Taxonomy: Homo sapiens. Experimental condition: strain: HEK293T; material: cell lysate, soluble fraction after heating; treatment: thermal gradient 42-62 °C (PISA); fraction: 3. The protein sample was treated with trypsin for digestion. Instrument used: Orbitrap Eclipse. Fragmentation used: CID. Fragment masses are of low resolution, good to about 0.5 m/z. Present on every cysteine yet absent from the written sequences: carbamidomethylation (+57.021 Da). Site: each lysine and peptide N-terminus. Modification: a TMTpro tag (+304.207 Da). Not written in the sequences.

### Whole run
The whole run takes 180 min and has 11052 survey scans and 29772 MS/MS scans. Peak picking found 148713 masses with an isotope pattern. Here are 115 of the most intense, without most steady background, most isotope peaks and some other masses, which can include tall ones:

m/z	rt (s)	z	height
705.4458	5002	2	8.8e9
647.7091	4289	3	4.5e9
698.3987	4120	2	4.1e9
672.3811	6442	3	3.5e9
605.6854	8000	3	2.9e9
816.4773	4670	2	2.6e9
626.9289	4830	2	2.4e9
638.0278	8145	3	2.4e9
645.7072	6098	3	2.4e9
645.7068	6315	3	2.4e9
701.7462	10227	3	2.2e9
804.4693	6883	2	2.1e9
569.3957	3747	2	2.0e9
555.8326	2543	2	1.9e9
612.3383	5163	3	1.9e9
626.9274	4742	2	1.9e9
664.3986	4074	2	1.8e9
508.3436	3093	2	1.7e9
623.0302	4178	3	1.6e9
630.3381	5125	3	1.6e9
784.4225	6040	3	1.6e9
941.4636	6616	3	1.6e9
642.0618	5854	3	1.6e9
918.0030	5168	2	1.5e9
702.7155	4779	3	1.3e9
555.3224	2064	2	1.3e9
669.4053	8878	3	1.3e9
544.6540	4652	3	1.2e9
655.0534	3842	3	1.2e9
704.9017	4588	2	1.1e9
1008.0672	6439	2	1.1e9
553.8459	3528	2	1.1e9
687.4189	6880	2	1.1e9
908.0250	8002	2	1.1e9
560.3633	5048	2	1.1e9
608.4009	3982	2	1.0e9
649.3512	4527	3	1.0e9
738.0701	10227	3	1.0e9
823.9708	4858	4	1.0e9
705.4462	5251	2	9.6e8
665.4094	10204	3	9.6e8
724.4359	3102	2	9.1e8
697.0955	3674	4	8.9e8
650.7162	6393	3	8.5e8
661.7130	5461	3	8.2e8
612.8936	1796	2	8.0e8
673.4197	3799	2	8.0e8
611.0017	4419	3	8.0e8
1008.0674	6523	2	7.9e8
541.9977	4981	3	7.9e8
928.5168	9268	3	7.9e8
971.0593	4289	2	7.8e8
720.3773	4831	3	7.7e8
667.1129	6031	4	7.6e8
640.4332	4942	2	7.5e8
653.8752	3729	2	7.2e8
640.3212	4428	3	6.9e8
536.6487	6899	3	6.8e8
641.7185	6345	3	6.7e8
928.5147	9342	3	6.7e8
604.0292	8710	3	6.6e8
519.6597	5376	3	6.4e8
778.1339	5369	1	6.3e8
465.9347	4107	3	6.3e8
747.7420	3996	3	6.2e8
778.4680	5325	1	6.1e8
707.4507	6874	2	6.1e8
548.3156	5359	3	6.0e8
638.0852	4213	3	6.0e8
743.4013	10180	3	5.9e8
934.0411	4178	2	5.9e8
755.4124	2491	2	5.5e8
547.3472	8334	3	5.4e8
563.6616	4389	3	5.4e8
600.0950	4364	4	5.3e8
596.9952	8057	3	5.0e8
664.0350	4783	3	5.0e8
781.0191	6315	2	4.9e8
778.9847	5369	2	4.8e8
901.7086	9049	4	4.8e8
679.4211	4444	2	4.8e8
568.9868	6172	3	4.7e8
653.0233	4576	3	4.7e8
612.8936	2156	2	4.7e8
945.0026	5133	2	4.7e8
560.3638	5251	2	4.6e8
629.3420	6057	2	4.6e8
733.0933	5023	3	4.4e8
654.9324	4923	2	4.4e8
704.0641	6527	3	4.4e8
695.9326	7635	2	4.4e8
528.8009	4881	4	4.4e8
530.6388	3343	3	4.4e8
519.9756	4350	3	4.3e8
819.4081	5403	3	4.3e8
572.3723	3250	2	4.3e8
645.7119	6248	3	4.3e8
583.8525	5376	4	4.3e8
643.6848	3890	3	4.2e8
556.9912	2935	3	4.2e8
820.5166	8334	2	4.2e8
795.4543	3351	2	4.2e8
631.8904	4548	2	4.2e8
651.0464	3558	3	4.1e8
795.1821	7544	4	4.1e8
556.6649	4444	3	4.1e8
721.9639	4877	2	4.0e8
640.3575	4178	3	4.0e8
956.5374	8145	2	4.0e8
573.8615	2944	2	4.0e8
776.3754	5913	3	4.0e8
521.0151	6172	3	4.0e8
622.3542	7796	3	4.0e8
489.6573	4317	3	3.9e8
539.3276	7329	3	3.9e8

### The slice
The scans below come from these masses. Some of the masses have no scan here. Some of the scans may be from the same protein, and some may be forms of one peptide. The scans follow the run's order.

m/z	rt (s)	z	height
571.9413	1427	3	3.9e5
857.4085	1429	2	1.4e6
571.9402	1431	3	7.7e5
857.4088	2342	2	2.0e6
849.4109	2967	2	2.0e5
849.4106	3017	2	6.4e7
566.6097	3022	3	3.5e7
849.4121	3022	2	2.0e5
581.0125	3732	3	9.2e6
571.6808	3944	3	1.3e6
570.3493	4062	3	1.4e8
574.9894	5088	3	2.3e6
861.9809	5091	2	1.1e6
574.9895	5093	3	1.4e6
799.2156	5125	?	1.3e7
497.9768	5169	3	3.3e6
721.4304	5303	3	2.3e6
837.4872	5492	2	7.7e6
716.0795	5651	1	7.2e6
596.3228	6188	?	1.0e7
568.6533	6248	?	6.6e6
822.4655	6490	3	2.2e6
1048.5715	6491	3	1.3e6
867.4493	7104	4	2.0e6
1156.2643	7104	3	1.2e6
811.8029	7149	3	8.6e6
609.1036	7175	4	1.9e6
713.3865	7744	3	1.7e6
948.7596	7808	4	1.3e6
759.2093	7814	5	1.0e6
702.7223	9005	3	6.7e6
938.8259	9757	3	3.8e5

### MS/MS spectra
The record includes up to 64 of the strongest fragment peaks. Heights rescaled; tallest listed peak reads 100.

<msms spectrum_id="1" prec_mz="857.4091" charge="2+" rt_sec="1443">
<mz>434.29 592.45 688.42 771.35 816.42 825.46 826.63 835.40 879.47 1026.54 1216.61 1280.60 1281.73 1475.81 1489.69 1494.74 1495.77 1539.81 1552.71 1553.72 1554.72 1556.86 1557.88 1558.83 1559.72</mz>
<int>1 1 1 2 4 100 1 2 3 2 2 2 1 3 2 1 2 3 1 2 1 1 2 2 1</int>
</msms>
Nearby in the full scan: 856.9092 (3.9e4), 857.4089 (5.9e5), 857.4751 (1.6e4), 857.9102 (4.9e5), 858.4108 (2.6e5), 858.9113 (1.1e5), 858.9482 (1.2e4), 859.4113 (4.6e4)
Fragment matches: b1 at 434.29, b6 at 879.47, b7 at 1026.54, y12 at 1280.60, y12 M+1 at 1281.73, b12 at 1539.81
Proposed peptide: EGTGTEM[Oxidation]PMIGDR
How sure: 90%

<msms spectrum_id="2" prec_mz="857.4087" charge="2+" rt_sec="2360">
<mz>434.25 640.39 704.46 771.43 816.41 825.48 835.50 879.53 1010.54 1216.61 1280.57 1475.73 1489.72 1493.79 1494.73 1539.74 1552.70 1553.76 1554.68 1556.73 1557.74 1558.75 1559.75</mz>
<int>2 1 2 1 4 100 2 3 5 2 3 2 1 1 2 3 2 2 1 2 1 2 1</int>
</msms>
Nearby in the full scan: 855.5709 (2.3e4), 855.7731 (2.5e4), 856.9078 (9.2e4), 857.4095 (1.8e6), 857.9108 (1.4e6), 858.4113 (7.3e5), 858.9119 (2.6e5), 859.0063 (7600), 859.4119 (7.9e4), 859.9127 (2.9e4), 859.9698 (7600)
Same precursor as scan 1, but 15 min later. A modification may sit on another residue here, which would move the fragments between the two sites. Shared peaks include scan 1's b1, b6, b12 and y12.
Fragment matches: b1 at 434.25, y7 at 835.50, b6 at 879.53, b7 at 1010.54, y12 at 1280.57, b12 at 1539.74
Proposed peptide: EGTGTEMPM[Oxidation]IGDR
How sure: 90%

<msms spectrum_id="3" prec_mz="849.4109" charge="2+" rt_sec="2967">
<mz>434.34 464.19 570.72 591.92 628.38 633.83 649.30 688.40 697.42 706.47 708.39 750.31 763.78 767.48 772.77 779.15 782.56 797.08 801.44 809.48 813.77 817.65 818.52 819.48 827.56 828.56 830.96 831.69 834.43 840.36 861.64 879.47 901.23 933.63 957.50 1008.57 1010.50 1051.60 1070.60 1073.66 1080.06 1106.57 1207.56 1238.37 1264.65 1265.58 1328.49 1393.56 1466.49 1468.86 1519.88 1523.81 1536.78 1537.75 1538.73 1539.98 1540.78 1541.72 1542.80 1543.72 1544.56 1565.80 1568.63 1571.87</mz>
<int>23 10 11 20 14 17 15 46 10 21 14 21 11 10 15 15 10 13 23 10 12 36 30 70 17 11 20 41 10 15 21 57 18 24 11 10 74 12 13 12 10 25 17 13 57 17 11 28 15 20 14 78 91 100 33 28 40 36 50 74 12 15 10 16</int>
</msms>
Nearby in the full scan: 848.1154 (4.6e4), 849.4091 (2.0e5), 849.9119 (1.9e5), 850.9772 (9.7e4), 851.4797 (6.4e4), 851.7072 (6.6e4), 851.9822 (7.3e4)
Against scan 2, this peptide measures about 16.00 Da lighter. Shared peaks include that scan's b1, b6 and b7. Moved by the same mass: scan 2's b12 to 1523.81, y7 to 819.48, y12 to 1264.65.
Fragment matches: b1 at 434.34, b4 at 649.30, y6 at 688.40, y7-18 at 801.44, y7 at 819.48, precursor-18^2+ at 840.36, b6 at 879.47, b7 at 1010.50, y10 at 1106.57, y11 at 1207.56, y12 at 1264.65, y12 M+1 at 1265.58, b12 at 1523.81
Proposed peptide: EGTGTEMPMIGDR
How sure: 99%

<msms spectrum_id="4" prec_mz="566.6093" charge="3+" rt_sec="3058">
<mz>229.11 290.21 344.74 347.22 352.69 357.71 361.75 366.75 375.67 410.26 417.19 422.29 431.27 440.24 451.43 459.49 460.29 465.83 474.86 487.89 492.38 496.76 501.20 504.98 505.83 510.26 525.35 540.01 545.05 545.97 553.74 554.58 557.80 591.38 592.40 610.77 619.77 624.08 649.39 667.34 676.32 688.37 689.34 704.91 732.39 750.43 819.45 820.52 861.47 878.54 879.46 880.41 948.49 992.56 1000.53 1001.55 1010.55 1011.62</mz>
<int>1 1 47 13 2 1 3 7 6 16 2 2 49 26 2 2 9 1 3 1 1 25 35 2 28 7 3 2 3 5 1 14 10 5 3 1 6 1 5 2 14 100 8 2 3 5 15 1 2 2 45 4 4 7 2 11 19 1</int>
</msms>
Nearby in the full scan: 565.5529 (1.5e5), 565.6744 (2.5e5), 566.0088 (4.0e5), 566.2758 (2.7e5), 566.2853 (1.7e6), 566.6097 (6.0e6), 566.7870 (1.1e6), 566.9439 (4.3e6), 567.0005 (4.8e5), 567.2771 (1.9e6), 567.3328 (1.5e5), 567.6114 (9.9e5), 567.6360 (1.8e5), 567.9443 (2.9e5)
The same neutral mass as scan 3, in a different charge state, but 2 min later. Recurring here: scan 3's b4, b6, b7, y6 and y7.
Fragment matches: y6^2+ at 344.74, y3 at 347.22, y7^2+ at 410.26, b6-18^2+ at 431.27, b6^2+ at 440.24, y4 at 460.29, y8^2+ at 474.86, b7-18^2+ at 496.76, b7^2+ at 505.83, y9^2+ at 525.35, b8^2+ at 554.58, y5 at 591.38, b3 at 592.40, b9^2+ at 619.77, b4 at 649.39, b10-18^2+ at 667.34, b10^2+ at 676.32, y6 at 688.37, y6 M+1 at 689.34, b11^2+ at 704.91, b5-18 at 732.39, b5 at 750.43, y7 at 819.45, y7 M+1 at 820.52, b6 at 879.46, b6 M+1 at 880.41, y8 at 948.49, b7-18 at 992.56, b7 at 1010.55, b7 M+1 at 1011.62
Proposed peptide: EGTGTEMPMIGDR
How sure: 99%

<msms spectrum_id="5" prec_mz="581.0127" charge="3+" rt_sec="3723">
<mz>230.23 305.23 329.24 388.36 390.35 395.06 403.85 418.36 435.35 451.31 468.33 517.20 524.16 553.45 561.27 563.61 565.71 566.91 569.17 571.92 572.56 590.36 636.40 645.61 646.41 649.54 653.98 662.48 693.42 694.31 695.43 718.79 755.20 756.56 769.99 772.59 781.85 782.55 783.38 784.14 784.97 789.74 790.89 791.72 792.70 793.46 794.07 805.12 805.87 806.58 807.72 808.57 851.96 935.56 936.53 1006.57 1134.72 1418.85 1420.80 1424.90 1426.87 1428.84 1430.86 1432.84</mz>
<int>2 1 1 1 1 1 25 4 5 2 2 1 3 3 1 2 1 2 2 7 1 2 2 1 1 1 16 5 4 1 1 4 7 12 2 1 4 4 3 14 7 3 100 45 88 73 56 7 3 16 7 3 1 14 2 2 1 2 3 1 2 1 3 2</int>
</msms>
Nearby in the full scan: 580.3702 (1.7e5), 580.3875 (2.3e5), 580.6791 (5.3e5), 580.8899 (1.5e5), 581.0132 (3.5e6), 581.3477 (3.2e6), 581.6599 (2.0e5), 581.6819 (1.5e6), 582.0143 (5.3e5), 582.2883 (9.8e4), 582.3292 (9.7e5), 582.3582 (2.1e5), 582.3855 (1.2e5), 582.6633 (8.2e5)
Fragment matches: y4^2+ or b4^2+ at 403.85, b1 at 418.36, y7^2+ at 553.45, b2 at 636.40, y8^2+ at 662.48, b3 at 693.42, b3 M+1 at 694.31, b8^2+ at 784.14, y4 or b4 at 806.58, y5 or b5 at 935.56, b6 at 1006.57
Proposed peptide: LW[Dioxidation]GLEAQKR
How sure: 40%

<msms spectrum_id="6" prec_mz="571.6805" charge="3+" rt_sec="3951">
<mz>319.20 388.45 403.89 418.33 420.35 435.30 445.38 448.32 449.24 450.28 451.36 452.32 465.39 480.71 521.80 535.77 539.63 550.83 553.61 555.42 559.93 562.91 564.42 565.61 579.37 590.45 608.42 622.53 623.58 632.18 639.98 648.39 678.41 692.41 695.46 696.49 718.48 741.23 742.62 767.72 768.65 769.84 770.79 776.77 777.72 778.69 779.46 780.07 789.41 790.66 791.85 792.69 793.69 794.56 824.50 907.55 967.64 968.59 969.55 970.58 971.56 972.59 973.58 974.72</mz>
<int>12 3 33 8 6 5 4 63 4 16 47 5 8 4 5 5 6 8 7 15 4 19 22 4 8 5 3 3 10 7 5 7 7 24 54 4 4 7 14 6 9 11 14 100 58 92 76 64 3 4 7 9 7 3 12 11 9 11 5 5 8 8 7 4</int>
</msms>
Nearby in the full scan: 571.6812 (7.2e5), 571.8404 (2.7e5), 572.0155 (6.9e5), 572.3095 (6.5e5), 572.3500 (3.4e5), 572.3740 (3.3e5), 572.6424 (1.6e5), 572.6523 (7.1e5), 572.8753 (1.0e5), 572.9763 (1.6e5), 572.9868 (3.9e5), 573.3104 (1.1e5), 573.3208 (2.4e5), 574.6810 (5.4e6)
Fragment matches: -
Proposed peptide: none found

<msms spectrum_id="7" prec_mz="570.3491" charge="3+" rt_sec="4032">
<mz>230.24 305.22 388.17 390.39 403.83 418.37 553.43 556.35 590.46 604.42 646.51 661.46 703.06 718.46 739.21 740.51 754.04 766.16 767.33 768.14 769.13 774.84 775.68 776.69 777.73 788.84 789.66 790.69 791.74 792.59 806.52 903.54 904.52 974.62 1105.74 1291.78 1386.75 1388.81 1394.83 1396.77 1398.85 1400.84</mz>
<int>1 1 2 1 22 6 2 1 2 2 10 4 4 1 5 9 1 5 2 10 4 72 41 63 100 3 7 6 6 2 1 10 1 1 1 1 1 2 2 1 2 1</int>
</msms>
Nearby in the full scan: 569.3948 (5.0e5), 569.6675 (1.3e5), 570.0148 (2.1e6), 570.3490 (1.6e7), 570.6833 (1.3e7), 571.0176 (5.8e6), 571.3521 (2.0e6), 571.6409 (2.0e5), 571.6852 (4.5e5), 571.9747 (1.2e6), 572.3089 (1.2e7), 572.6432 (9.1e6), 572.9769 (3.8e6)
Fragment matches: y4^2+ at 403.83, b1 at 418.37, y7^2+ at 553.43, b2 at 604.42, y8^2+ at 646.51, b3 at 661.46, b8^2+ at 768.14, y4 at 806.52, b5 at 903.54, b5 M+1 at 904.52, b6 at 974.62, y7 at 1105.74, y8 at 1291.78
Proposed peptide: LWGLEAQKR
How sure: 99%

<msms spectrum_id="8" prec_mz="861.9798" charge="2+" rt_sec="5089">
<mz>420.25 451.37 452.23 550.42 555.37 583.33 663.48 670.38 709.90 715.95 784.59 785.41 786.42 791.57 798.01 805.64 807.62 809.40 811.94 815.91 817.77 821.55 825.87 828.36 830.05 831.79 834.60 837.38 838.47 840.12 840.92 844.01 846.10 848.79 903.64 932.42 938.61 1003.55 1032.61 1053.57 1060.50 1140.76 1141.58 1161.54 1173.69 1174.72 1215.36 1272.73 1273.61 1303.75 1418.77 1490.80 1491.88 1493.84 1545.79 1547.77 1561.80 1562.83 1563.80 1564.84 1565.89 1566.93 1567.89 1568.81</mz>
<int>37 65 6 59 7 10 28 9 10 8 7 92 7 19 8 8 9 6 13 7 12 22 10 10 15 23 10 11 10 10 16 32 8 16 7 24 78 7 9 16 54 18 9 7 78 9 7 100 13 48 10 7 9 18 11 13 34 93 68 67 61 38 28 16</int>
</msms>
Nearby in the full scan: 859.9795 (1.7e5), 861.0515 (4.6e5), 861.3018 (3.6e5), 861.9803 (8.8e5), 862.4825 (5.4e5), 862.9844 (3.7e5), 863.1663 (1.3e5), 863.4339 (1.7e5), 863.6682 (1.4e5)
Fragment matches: b1 at 420.25, y1 at 451.37, y1 M+1 at 452.23, y2 at 550.42, a2 at 555.37, b2 at 583.33, y3 at 663.48, b3 at 670.38, b4 at 785.41, b4 M+1 at 786.42, y4 at 791.57, b5 at 932.42, y5 at 938.61, y6 at 1053.57, b6 at 1060.50, y7 at 1140.76, y7 M+1 at 1141.58, b7 at 1173.69, b7 M+1 at 1174.72, b8 at 1272.73, b8 M+1 at 1273.61, y8 at 1303.75
Proposed peptide: DYSDFQIVK
How sure: 99%

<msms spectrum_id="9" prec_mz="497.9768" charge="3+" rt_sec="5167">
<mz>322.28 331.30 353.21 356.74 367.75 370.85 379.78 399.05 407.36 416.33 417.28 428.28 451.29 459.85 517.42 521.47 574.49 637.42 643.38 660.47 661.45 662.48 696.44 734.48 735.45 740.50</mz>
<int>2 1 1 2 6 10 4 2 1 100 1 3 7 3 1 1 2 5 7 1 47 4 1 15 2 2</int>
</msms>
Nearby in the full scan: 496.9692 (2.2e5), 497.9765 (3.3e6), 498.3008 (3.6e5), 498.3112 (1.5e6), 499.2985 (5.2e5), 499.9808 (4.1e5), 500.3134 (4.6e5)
Fragment matches: b4-18^2+ at 322.28, y3^2+ at 367.75, b5-18^2+ at 370.85, b5^2+ at 379.78, y4^2+ at 416.33, b6^2+ at 428.28, y5^2+ at 459.85, y2 at 637.42, b4-18 at 643.38, b4 at 661.45, b4 M+1 at 662.48, y3 at 734.48, y3 M+1 at 735.45
Proposed peptide: LVGSPPWK
How sure: 99%

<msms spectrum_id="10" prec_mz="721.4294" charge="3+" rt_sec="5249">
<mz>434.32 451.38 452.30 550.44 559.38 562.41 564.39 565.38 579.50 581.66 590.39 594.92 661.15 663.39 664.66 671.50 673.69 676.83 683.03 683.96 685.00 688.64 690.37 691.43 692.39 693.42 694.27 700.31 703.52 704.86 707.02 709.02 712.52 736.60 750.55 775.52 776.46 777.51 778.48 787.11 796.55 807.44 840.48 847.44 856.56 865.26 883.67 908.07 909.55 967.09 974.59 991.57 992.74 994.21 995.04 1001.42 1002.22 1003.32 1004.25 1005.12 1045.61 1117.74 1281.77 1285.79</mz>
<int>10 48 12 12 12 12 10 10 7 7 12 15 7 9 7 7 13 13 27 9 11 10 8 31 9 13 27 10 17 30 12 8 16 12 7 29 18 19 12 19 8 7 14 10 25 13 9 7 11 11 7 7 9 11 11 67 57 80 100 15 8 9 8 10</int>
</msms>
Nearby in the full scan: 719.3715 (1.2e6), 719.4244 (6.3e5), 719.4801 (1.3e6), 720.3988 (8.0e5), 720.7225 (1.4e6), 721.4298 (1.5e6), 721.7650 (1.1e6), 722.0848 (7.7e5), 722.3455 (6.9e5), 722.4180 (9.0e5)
Fragment matches: b1 or y1-17 at 434.32, y1 at 451.38, y1 M+1 at 452.30, y4^2+ at 559.38, a3 at 562.41, b3 at 590.39, y5^2+ at 594.92, b4 at 691.43, b4 M+1 at 692.39, y7^2+ at 736.60, y8^2+ at 787.11, y10^2+ at 865.26, y2 at 883.67, b6 at 974.59, b7 at 1045.61, y4 at 1117.74
Proposed peptide: EGVTPWASFKK
How sure: 99%

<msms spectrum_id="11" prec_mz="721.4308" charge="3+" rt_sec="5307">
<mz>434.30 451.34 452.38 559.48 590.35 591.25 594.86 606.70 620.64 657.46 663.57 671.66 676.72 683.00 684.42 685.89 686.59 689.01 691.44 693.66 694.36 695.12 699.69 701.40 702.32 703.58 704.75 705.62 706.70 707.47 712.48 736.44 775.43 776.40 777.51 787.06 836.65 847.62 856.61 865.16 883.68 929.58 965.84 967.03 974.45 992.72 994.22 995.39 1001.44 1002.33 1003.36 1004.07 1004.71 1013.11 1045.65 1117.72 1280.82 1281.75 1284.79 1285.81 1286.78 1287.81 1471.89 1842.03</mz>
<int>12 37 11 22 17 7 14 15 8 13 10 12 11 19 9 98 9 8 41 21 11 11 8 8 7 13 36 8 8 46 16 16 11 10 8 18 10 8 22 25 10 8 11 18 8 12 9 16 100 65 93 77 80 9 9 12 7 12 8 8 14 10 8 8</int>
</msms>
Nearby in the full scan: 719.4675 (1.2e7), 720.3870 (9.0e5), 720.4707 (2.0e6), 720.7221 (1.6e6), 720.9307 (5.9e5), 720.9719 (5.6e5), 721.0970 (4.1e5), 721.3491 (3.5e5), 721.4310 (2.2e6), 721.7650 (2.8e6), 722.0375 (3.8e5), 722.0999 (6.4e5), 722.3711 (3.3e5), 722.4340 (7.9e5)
The same precursor as scan 10. Recurring here: scan 10's y1, y2, y4, y4^2+, y5^2+, y7^2+, y8^2+ and y10^2+.
Fragment matches: b1 at 434.30, y1 at 451.34, y1 M+1 at 452.38, y4^2+ at 559.48, b3 at 590.35, b3 M+1 at 591.25, y5^2+ at 594.86, b4 at 691.44, y7^2+ at 736.44, y8^2+ at 787.06, y9^2+ at 836.65, b10-18^2+ at 847.62, b10^2+ at 856.61, y10^2+ at 865.16, y2 at 883.68, b6 at 974.45, b7 at 1045.65, y4 at 1117.72, y7 at 1471.89
Proposed peptide: EGVTPWASFKK
How sure: 99%

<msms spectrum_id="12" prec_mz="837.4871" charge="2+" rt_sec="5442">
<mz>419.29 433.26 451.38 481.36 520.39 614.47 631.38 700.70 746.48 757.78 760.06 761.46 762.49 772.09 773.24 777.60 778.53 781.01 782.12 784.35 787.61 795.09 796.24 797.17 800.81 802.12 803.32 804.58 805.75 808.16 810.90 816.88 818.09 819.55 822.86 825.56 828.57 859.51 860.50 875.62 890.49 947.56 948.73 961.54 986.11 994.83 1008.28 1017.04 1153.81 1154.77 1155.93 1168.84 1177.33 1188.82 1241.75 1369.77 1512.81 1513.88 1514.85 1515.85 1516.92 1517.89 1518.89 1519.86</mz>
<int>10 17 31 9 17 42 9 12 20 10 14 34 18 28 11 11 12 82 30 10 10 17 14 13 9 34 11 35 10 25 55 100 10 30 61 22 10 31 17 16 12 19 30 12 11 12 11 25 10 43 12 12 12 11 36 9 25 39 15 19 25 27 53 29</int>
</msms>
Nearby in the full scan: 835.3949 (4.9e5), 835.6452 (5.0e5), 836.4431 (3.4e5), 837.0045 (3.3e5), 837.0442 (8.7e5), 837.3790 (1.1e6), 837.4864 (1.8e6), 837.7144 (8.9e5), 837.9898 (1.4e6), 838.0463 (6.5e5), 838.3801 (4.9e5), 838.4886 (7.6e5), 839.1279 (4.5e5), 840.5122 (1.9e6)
Fragment matches: b1 at 433.26, b2 at 520.39, y5 at 614.47, b4 at 777.60, y7 at 784.35, precursor-18^2+ at 828.57, b5 at 890.49, b6 at 961.54, y10 at 1154.77, y10 M+1 at 1155.93, b8 at 1188.82, y11 at 1241.75, b10-17 at 1369.77
Proposed peptide: QSPCIAVQVVRI
How sure: 90%

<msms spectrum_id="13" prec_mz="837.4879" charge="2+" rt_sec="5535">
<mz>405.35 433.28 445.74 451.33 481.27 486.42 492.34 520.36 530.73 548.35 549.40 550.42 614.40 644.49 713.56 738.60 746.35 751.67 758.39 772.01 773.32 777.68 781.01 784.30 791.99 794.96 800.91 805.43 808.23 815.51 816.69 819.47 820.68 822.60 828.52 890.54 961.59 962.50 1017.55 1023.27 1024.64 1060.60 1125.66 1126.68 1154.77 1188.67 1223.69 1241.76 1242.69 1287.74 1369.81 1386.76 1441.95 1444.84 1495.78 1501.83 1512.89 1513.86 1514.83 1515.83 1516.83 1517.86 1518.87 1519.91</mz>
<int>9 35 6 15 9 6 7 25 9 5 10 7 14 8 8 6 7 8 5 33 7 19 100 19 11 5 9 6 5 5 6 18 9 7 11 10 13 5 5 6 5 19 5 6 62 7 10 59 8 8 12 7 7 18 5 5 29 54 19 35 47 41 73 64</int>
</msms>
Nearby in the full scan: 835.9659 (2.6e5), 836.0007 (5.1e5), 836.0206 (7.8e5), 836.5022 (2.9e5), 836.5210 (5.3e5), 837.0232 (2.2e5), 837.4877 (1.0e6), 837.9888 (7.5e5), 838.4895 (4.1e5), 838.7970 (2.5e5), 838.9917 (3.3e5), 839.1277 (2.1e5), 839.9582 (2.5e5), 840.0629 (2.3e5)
The same precursor as scan 12, but 2 min later. Shared peaks include that scan's b1, b2, b5, b6, b8, y5, y10 and y11.
Fragment matches: a1 at 405.35, b1 at 433.28, y4 at 486.42, a2 at 492.34, b2 at 520.36, y5 at 614.40, y6 at 713.56, b11^2+ at 772.01, precursor-18^2+ at 828.52, b5 at 890.54, b6 at 961.59, b6 M+1 at 962.50, b7 at 1060.60, y10 at 1154.77, b8 at 1188.67, y11-18 at 1223.69, y11 at 1241.76, y11 M+1 at 1242.69, b9 at 1287.74, b10-17 at 1369.81, b10 at 1386.76
Proposed peptide: QSPCIAVQVVRI
How sure: 99%

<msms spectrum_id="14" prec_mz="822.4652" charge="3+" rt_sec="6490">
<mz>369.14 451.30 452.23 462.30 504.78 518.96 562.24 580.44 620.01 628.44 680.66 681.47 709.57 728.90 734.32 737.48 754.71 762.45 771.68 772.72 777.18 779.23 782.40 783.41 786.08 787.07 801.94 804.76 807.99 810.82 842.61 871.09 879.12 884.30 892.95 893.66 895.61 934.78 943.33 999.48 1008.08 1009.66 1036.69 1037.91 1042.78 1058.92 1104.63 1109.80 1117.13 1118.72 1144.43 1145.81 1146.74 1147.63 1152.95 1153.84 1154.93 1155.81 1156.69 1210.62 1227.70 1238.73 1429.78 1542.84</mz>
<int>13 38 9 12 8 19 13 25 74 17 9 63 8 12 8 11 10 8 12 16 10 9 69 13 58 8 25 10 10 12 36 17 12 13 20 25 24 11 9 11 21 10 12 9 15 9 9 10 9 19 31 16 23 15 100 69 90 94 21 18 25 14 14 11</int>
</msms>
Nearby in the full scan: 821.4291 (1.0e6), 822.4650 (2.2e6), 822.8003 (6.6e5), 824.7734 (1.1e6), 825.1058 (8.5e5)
Fragment matches: y1 at 451.30, y1 M+1 at 452.23, b2^2+ at 462.30, b3^2+ at 518.96, y2 at 580.44, b5^2+ at 620.01, y3 at 681.47, a1 at 709.57, b6^2+ at 728.90, b1 at 737.48, b7-18^2+ at 777.18, y4 at 782.40, y4 M+1 at 783.41, b7^2+ at 786.08, b8^2+ at 842.61, b9^2+ at 892.95, y5 at 895.61, b10-18^2+ at 934.78, b11^2+ at 1008.08, y6 at 1009.66, b3 at 1036.69, y7 at 1227.70, b5 at 1238.73, y9 at 1429.78, y10 at 1542.84
Proposed peptide: KWISDW[Dioxidation]NLTTEK
How sure: 90%

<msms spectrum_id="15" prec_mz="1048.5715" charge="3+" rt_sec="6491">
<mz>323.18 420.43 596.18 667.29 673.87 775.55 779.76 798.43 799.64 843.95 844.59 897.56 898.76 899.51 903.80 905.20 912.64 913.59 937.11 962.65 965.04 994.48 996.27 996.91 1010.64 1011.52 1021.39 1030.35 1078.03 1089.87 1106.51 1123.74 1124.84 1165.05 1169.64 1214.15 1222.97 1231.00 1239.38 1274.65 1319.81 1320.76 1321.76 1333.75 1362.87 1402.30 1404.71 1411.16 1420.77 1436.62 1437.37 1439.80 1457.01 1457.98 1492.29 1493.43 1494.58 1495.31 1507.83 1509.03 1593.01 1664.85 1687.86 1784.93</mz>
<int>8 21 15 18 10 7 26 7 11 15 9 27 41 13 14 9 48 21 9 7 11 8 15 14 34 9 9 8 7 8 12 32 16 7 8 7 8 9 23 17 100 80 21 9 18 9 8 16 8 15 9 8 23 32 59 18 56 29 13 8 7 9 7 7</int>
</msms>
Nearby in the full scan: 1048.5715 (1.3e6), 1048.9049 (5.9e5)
Fragment matches: b1 at 420.43, b17^3+ at 667.29, b14^2+ at 843.95, y8 at 897.56, y17^2+ at 903.80, y20-18^2+ at 1030.35, b19^2+ at 1123.74, y26^2+ at 1362.87, b25^2+ at 1457.01, y13 at 1457.98
Proposed peptide: DGAYTVRPSSGPHGSQPFTLAVLLRGR
How sure: 60%

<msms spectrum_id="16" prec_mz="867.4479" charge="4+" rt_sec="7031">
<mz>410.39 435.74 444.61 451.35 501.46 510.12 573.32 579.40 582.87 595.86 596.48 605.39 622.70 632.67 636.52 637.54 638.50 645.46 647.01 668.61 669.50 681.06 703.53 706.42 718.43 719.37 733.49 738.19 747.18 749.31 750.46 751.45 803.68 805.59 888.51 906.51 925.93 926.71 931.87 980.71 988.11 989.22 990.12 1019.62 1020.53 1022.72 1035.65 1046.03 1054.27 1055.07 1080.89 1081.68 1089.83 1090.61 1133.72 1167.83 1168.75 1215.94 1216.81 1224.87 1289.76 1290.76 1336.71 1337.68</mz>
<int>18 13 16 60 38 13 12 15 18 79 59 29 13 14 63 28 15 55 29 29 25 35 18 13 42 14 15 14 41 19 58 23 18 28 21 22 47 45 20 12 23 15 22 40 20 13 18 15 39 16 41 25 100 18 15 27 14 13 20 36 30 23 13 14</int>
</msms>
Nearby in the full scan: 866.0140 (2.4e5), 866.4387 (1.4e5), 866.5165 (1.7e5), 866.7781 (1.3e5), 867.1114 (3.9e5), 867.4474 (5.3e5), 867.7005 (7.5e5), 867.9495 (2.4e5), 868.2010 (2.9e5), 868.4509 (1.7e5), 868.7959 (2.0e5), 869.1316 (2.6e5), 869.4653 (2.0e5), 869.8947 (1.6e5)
Fragment matches: y1 at 451.35, y2 at 579.40, y8^2+ at 582.87, b3 at 605.39, y3 at 636.52, y3 M+1 at 637.54, y9^2+ at 647.01, b11^2+ at 681.06, y10^2+ at 703.53, b4 at 718.43, b4 M+1 at 719.37, y4-17 at 733.49, y11^2+ at 747.18, y4 at 750.46, y4 M+1 at 751.45, y12^2+ at 803.68, b5 at 805.59, b6-18 at 888.51, b6 at 906.51, y14^2+ at 925.93, y15-18^2+ at 980.71, b16^2+ at 988.11, b7 at 1019.62, b7 M+1 at 1020.53, b17-18^2+ at 1022.72, y7 at 1035.65, y16^2+ at 1054.27, y17^2+ at 1089.83, b8 at 1133.72, y19^2+ at 1167.83, b20^2+ at 1216.81, y20^2+ at 1224.87, b10 at 1289.76, b10 M+1 at 1290.76
Proposed peptide: N[Deamidated]GQLSTINGVAEQDELSLQEGDLNGQK
How sure: 90%
Close rivals: NGQ[Deamidated]LSTINGVAEQDELSLQEGDLNGQK - 5%
These differ only in where the modification sits.

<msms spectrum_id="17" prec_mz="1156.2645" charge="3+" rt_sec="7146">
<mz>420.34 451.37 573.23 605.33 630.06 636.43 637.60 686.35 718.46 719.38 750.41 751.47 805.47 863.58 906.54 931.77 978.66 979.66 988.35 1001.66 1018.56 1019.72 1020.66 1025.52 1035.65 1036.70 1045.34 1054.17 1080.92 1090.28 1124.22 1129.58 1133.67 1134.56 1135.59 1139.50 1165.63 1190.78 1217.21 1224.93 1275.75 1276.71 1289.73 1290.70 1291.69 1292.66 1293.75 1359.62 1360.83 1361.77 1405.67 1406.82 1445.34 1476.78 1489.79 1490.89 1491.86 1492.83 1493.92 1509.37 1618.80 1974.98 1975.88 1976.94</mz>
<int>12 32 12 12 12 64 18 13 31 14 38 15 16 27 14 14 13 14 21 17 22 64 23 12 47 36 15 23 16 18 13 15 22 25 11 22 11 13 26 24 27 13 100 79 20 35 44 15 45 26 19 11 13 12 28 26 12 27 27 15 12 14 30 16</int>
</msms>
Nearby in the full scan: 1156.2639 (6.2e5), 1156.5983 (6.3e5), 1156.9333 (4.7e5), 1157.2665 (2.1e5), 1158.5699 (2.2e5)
Same neutral mass as scan 16, in a different charge state, but 2 min later. Shared peaks include that scan's b10, b16^2+, y1, y3, y4, y7, y16^2+ and y20^2+.
Fragment matches: b1 at 420.34, y1 at 451.37, b3 at 605.33, y3 at 636.43, y3 M+1 at 637.60, b4 at 718.46, b4 M+1 at 719.38, y4 at 750.41, y4 M+1 at 751.47, b5 at 805.47, y5 at 863.58, b6 at 906.54, b15^2+ at 931.77, y6 at 978.66, b16^2+ at 988.35, b7-18 at 1001.66, y7-17 at 1018.56, b7 at 1019.72, b7 M+1 at 1020.66, y7 at 1035.65, y7 M+1 at 1036.70, y16^2+ at 1054.17, b8 at 1133.67, y18^2+ at 1139.50, b9 at 1190.78, y20^2+ at 1224.93, y9-17 at 1275.75, y9-17 M+1 at 1276.71, b10 at 1289.73, b10 M+1 at 1290.70, y9 at 1292.66, b22-18^2+ at 1293.75, b23^2+ at 1359.62, b11 at 1360.83, b11 M+1 at 1361.77, y10 at 1405.67, y10 M+1 at 1406.82, b12 at 1489.79, b12 M+1 at 1490.89, y11 at 1492.83, y11 M+1 at 1493.92, b16 at 1974.98
Proposed peptide: N[Deamidated]GQLSTINGVAEQDELSLQEGDLNGQK
How sure: 95%

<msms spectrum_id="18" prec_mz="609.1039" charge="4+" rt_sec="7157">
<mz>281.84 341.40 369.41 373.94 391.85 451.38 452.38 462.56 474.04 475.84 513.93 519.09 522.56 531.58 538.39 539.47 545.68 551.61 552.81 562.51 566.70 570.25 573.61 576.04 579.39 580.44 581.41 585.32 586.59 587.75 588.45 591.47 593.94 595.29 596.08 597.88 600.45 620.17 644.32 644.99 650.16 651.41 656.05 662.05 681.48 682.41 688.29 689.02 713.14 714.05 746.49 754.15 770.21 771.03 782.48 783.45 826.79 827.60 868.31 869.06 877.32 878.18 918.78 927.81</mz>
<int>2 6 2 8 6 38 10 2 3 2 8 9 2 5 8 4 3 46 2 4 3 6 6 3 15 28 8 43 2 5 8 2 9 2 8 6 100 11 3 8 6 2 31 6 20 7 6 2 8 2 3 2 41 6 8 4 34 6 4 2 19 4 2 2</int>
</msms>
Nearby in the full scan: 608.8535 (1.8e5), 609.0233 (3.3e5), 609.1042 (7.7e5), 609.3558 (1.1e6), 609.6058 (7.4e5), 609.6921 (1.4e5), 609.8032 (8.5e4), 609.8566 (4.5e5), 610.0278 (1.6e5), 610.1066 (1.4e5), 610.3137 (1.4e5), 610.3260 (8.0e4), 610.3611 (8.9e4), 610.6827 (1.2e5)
Against scan 14, this peptide measures about 31.99 Da lighter. The peaks in common include that scan's b3^2+, b5^2+, y1, y2, y3 and y4. Shifted by that mass, divided by the ion's charge: that scan's b6^2+ to 713.14, b7^2+ to 770.21, b8^2+ to 826.79, b9^2+ to 877.32.
Fragment matches: y1 at 451.38, y1 M+1 at 452.38, b3^2+ at 519.09, y2 at 580.44, y2 M+1 at 581.41, b5^2+ at 620.17, y8^2+ at 656.05, y3 at 681.48, y3 M+1 at 682.41, b6^2+ at 713.14, b7^2+ at 770.21, y4 at 782.48, y4 M+1 at 783.45, b8^2+ at 826.79, b9^2+ at 877.32, b10^2+ at 927.81
Proposed peptide: KWISDWNLTTEK
How sure: 99%

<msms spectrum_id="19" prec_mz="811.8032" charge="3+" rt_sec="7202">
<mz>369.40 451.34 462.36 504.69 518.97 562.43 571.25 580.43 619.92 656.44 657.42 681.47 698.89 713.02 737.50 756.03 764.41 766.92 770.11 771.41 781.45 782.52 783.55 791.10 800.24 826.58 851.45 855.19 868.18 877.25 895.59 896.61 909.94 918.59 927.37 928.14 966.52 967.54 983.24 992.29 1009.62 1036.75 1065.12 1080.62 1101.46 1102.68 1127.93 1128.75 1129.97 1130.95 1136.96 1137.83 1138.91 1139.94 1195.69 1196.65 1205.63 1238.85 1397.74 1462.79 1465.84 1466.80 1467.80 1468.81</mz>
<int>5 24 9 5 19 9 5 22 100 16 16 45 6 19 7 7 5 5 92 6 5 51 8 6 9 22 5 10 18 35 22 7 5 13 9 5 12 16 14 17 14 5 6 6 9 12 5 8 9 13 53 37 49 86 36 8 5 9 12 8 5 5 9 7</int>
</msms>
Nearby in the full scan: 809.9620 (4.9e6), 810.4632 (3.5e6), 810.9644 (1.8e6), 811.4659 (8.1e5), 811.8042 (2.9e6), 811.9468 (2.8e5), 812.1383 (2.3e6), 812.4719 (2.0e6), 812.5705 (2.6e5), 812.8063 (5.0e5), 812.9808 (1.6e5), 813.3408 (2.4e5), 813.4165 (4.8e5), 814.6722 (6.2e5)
The same neutral mass as scan 18, in a different charge state. Shared peaks include scan 18's b7^2+, b8^2+, b9^2+, b10^2+, y1, y2, y3 and y4.
Fragment matches: b1^2+ at 369.40, y1 at 451.34, b2^2+ at 462.36, b3^2+ at 518.97, y2-18 or b4^2+ at 562.43, y2 at 580.43, b5^2+ at 619.92, y3 at 681.47, b6^2+ at 713.02, b1 at 737.50, y10^2+ at 756.03, y4-18 at 764.41, b7^2+ at 770.11, y4 at 782.52, y4 M+1 at 783.55, b8^2+ at 826.58, b9-18^2+ at 868.18, b9^2+ at 877.25, y5 at 895.59, y5 M+1 at 896.61, b10-18^2+ at 918.59, b10^2+ at 927.37, b11-18^2+ at 983.24, b11^2+ at 992.29, y6 at 1009.62, b3 at 1036.75, y7 at 1195.69, y7 M+1 at 1196.65, b5 at 1238.85, y9 at 1397.74
Proposed peptide: KWISDWNLTTEK
How sure: 99%

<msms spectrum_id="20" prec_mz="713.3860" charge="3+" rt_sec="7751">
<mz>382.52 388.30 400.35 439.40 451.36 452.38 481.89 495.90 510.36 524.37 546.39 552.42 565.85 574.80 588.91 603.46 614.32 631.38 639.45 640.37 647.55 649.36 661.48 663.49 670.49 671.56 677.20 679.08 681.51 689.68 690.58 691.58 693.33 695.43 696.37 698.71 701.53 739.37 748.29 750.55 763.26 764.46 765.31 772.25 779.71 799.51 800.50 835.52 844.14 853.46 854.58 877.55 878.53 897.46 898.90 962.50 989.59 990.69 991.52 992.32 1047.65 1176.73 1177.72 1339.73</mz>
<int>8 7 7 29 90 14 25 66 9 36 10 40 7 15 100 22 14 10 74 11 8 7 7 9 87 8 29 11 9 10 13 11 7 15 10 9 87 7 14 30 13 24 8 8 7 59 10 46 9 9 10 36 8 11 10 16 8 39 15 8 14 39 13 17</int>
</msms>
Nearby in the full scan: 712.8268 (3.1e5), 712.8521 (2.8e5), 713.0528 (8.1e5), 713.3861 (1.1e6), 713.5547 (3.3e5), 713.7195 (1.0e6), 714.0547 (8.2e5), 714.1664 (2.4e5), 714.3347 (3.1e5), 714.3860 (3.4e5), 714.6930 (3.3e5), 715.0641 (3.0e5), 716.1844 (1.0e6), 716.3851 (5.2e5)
Fragment matches: y4^2+ at 400.35, y1 at 451.36, y1 M+1 at 452.38, y5^2+ at 481.89, b6^2+ at 495.90, b7^2+ at 524.37, b3 or y6^2+ at 546.39, y2 at 552.42, y7-18^2+ at 565.85, y7^2+ at 574.80, b8^2+ at 588.91, y8^2+ at 631.38, y3 at 639.45, y3 M+1 at 640.37, b9-18^2+ at 661.48, b9^2+ at 670.49, y9-18^2+ at 679.08, b10^2+ at 750.55, b4 at 764.46, b4 M+1 at 765.31, y4 at 799.51, y4 M+1 at 800.50, b12-18^2+ at 835.52, y11^2+ at 853.46, b5 at 877.55, b5 M+1 at 878.53, y5 at 962.50, b6 at 990.69, b6 M+1 at 991.52, b7 at 1047.65, b8 at 1176.73, b8 M+1 at 1177.72, b9 at 1339.73
Proposed peptide: GALW[Dioxidation]ILGEYCSTK
How sure: 90%

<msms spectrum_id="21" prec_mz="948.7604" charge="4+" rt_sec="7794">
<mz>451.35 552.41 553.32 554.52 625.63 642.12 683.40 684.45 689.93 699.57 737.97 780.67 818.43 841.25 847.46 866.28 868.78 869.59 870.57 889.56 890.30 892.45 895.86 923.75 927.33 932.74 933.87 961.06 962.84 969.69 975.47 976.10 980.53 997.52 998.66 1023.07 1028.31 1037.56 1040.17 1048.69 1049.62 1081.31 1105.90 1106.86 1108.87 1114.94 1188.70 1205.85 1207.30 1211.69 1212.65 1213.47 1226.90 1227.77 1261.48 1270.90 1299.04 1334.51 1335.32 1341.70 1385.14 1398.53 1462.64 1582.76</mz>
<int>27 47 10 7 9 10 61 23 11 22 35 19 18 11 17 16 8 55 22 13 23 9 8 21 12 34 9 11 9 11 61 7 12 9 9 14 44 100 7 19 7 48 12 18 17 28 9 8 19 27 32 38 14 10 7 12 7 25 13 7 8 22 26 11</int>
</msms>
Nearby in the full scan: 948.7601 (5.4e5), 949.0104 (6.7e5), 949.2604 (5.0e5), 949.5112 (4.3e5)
Fragment matches: y1 at 451.35, y2 at 552.41, y2 M+1 at 553.32, b8^2+ at 625.63, y3 at 683.40, y3 M+1 at 684.45, b9^2+ at 689.93, b13^3+ at 699.57, b14^3+ at 737.97, b15^3+ at 780.67, b16^3+ at 818.43, b17^3+ at 847.46, b18^3+ at 866.28, y4 at 869.59, y4 M+1 at 870.57, b5 at 889.56, b20^3+ at 932.74, b11^2+ or y20-18^3+ at 962.84, b21^3+ at 975.47, y5-17 at 980.53, y5 at 997.52, b22^3+ at 1037.56, b13^2+ at 1048.69, b23^3+ at 1081.31, b24^3+ at 1114.94, b16^2+ at 1226.90, b17-18^2+ at 1261.48, b18^2+ at 1299.04, b19^2+ at 1334.51, b20^2+ at 1398.53, b21^2+ at 1462.64
Proposed peptide: GREEINFVEIKGDDQLSGAQQWMTK
How sure: 99%

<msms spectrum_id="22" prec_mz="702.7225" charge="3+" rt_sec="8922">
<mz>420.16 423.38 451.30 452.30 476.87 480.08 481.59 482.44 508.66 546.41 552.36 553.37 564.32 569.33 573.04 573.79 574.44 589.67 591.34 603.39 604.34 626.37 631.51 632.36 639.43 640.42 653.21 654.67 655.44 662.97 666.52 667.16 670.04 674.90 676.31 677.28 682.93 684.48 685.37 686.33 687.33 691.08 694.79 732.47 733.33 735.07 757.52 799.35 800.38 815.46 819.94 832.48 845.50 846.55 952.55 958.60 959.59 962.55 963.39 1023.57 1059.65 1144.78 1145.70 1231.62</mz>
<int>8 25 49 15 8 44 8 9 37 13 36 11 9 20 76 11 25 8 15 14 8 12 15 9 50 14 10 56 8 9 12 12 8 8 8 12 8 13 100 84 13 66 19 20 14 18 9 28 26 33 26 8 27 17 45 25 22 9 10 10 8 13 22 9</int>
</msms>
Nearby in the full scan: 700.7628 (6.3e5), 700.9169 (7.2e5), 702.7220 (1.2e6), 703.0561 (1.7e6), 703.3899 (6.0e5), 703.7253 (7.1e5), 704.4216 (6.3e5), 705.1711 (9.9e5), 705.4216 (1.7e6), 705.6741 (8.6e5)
Against scan 20, this peptide measures about 31.99 Da lighter. Recurring here: scan 20's y1, y2, y3, y4, y5, y5^2+ and y8^2+. Shifted by that mass, divided by the ion's charge: that scan's b4 to 732.47, b5 to 845.50, b6 to 958.60, b6^2+ to 480.08, b7^2+ to 508.66.
Fragment matches: y1 at 451.30, y1 M+1 at 452.30, b6^2+ at 480.08, y5^2+ at 481.59, b7^2+ at 508.66, y6^2+ or b3 at 546.41, y2 at 552.36, y2 M+1 at 553.37, b8^2+ at 573.04, y8^2+ at 631.51, y3 at 639.43, y3 M+1 at 640.42, b9^2+ at 654.67, b4 at 732.47, y4 at 799.35, b5 at 845.50, b5 M+1 at 846.55, b6 at 958.60, y5 at 962.55, b8 at 1144.78
Proposed peptide: GALWILGEYCSTK
How sure: 99%

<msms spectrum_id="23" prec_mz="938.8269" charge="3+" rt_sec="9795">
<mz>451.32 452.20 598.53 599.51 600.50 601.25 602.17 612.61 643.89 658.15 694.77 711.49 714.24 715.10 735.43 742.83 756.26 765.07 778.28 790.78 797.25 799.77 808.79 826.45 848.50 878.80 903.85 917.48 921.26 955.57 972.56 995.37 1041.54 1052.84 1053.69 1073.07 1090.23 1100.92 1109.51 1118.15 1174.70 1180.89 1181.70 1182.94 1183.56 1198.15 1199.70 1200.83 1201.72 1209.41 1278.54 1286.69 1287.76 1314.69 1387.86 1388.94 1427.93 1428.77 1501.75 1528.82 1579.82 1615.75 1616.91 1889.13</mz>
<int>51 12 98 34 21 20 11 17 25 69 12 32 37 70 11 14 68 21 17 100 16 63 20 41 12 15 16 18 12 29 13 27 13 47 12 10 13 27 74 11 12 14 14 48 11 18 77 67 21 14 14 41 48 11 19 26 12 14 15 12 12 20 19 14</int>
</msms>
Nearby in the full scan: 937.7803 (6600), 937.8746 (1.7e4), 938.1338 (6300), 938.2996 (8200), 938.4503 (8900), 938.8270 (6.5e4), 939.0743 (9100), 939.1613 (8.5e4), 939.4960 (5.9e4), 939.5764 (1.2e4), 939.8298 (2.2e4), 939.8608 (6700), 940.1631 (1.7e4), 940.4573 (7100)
Fragment matches: y1 at 451.32, y1 M+1 at 452.20, y2 at 598.53, y2 M+1 at 599.51, b7^2+ at 601.25, y8^2+ at 643.89, b8^2+ at 658.15, y9^2+ at 694.77, y3 at 711.49, b9^2+ at 714.24, b10^2+ at 765.07, b11^2+ at 808.79, y4 at 826.45, y5 at 955.57, b14^2+ at 995.37, b6 at 1041.54, b15^2+ at 1052.84, b16^2+ at 1109.51, y7-18 at 1181.70, b17^2+ at 1182.94, b7-18 at 1183.56, y7 at 1199.70, y7 M+1 at 1200.83, y8 at 1286.69, b8 at 1314.69, y9 at 1387.86, b10 at 1528.82, b11 at 1615.75, b11 M+1 at 1616.91
Proposed peptide: HEQVENCLLTSPFEDIFK
How sure: 99%

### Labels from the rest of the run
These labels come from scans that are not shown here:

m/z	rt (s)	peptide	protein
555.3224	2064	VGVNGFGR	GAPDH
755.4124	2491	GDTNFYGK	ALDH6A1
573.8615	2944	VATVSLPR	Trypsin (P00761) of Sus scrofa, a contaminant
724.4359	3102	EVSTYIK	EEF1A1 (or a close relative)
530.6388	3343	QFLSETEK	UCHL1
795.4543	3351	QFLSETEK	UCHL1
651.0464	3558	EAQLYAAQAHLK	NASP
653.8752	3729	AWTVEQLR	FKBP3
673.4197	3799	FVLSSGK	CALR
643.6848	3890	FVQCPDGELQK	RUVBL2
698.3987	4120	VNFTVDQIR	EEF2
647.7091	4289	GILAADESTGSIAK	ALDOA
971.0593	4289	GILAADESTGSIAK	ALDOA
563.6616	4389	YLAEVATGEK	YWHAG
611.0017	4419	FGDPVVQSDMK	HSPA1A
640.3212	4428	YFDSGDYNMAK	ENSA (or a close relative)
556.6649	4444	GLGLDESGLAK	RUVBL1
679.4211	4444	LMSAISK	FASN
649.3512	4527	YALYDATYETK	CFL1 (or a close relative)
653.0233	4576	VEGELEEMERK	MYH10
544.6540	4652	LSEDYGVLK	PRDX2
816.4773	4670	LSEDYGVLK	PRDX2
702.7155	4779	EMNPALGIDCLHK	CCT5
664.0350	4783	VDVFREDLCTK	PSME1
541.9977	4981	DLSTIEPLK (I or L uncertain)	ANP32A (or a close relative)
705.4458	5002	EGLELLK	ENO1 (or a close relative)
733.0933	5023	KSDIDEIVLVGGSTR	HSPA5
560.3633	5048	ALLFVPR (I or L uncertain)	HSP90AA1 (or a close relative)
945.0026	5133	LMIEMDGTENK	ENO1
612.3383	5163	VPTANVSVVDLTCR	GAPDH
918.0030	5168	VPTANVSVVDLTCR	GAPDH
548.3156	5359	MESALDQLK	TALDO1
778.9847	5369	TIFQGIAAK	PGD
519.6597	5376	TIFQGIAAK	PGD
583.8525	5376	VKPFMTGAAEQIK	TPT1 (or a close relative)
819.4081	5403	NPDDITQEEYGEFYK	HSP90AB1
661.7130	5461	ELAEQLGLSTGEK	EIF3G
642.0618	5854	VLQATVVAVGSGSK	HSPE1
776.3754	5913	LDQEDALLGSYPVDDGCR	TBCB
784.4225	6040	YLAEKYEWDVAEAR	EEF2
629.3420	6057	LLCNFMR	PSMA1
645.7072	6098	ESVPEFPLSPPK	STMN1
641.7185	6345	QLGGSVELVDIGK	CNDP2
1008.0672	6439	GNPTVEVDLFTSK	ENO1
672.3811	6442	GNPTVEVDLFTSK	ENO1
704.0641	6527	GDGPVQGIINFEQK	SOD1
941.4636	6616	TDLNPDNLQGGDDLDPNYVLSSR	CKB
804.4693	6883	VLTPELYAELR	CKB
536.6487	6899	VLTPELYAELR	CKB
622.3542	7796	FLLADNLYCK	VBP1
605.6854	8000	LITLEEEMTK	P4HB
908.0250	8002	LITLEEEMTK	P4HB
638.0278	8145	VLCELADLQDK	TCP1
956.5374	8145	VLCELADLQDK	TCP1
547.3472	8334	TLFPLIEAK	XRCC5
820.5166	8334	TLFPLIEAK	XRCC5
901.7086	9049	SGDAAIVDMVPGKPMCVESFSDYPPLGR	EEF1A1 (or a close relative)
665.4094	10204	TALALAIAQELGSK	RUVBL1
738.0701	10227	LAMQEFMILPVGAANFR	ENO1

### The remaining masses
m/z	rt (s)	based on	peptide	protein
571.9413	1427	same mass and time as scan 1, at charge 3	EGTGTEM[Oxidation]PMIGDR	FKBP4
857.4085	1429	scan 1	EGTGTEM[Oxidation]PMIGDR	FKBP4
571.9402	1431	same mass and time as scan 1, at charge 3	EGTGTEM[Oxidation]PMIGDR	FKBP4
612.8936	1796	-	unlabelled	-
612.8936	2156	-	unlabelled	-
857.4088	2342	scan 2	EGTGTEMPM[Oxidation]IGDR	FKBP4
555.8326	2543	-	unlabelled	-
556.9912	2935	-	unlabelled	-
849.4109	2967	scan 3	EGTGTEMPMIGDR	FKBP4
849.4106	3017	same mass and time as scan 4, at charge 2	EGTGTEMPMIGDR	FKBP4
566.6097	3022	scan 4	EGTGTEMPMIGDR	FKBP4
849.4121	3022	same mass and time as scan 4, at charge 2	EGTGTEMPMIGDR	FKBP4
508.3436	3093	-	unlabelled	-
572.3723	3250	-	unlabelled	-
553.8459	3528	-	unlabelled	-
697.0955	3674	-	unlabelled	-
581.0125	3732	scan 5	LW[Dioxidation]GLEAQKR (only a guess)	SAE1, if the peptide is right
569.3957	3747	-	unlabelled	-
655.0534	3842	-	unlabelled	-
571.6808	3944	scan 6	unlabelled	-
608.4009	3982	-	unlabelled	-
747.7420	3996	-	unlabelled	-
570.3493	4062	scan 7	LWGLEAQKR	SAE1
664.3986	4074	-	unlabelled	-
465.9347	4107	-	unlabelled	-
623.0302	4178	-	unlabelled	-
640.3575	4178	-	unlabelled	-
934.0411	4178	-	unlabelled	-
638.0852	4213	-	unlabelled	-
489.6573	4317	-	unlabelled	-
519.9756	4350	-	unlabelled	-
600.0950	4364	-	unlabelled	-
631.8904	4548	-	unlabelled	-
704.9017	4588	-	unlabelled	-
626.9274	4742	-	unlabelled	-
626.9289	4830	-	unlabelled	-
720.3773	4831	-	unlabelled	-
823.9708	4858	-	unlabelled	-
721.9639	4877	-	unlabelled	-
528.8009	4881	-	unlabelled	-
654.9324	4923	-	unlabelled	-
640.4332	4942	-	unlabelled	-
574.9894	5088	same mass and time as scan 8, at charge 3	DYSDFQIVK	ACYP1
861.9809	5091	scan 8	DYSDFQIVK	ACYP1
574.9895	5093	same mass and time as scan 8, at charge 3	DYSDFQIVK	ACYP1
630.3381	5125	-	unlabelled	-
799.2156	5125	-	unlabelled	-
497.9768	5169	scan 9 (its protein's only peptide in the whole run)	LVGSPPWK	RPAIN (rests on one peptide)
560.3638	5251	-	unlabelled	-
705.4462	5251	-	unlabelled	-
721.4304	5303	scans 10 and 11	EGVTPWASFKK	AKAP12
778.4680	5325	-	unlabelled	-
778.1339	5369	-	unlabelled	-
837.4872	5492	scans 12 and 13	QSPCIAVQVVRI	POLA2
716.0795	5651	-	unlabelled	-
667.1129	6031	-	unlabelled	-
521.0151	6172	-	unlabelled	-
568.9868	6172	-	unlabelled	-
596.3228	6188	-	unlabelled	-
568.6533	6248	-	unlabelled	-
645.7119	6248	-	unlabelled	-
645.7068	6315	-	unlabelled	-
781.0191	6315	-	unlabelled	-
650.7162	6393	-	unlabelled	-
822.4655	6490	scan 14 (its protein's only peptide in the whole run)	KWISDW[Dioxidation]NLTTEK	EIF3M (rests on one peptide)
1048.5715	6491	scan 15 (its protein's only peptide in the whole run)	DGAYTVRPSSGPHGSQPFTLAVLLRGR (uncertain)	SH2D6, if the peptide is right (rests on one peptide)
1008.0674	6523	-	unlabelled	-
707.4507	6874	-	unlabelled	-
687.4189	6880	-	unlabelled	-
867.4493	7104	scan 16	N[Deamidated]GQLSTINGVAEQDELSLQEGDLNGQK (site uncertain)	AKAP12
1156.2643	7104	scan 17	N[Deamidated]GQLSTINGVAEQDELSLQEGDLNGQK	AKAP12
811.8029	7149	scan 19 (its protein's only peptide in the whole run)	KWISDWNLTTEK	EIF3M (rests on one peptide)
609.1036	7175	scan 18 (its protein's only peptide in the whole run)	KWISDWNLTTEK	EIF3M (rests on one peptide)
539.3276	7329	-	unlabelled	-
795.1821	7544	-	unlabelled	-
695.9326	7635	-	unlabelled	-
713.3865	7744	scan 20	GALW[Dioxidation]ILGEYCSTK	COPB1
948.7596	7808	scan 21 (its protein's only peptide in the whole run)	GREEINFVEIKGDDQLSGAQQWMTK	PRCC (rests on one peptide)
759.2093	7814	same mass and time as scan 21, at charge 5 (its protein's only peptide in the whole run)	GREEINFVEIKGDDQLSGAQQWMTK	PRCC (rests on one peptide)
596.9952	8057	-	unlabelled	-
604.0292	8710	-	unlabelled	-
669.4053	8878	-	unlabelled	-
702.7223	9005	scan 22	GALWILGEYCSTK	COPB1
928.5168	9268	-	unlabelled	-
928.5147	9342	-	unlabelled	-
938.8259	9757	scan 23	HEQVENCLLTSPFEDIFK	POLA2
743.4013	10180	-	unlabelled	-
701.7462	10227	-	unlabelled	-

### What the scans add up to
- Scans 10, 11, 16 and 17: 2 peptides of A-kinase anchor protein 12 (AKAP12, Q02952). These scans cover residues 59-85 and 605-615 of its 1782 residues.
- Scans 12, 13 and 23: 2 peptides of DNA polymerase alpha subunit B (POLA2, Q14181). These scans cover residues 386-403 and 587-598 of its 598 residues.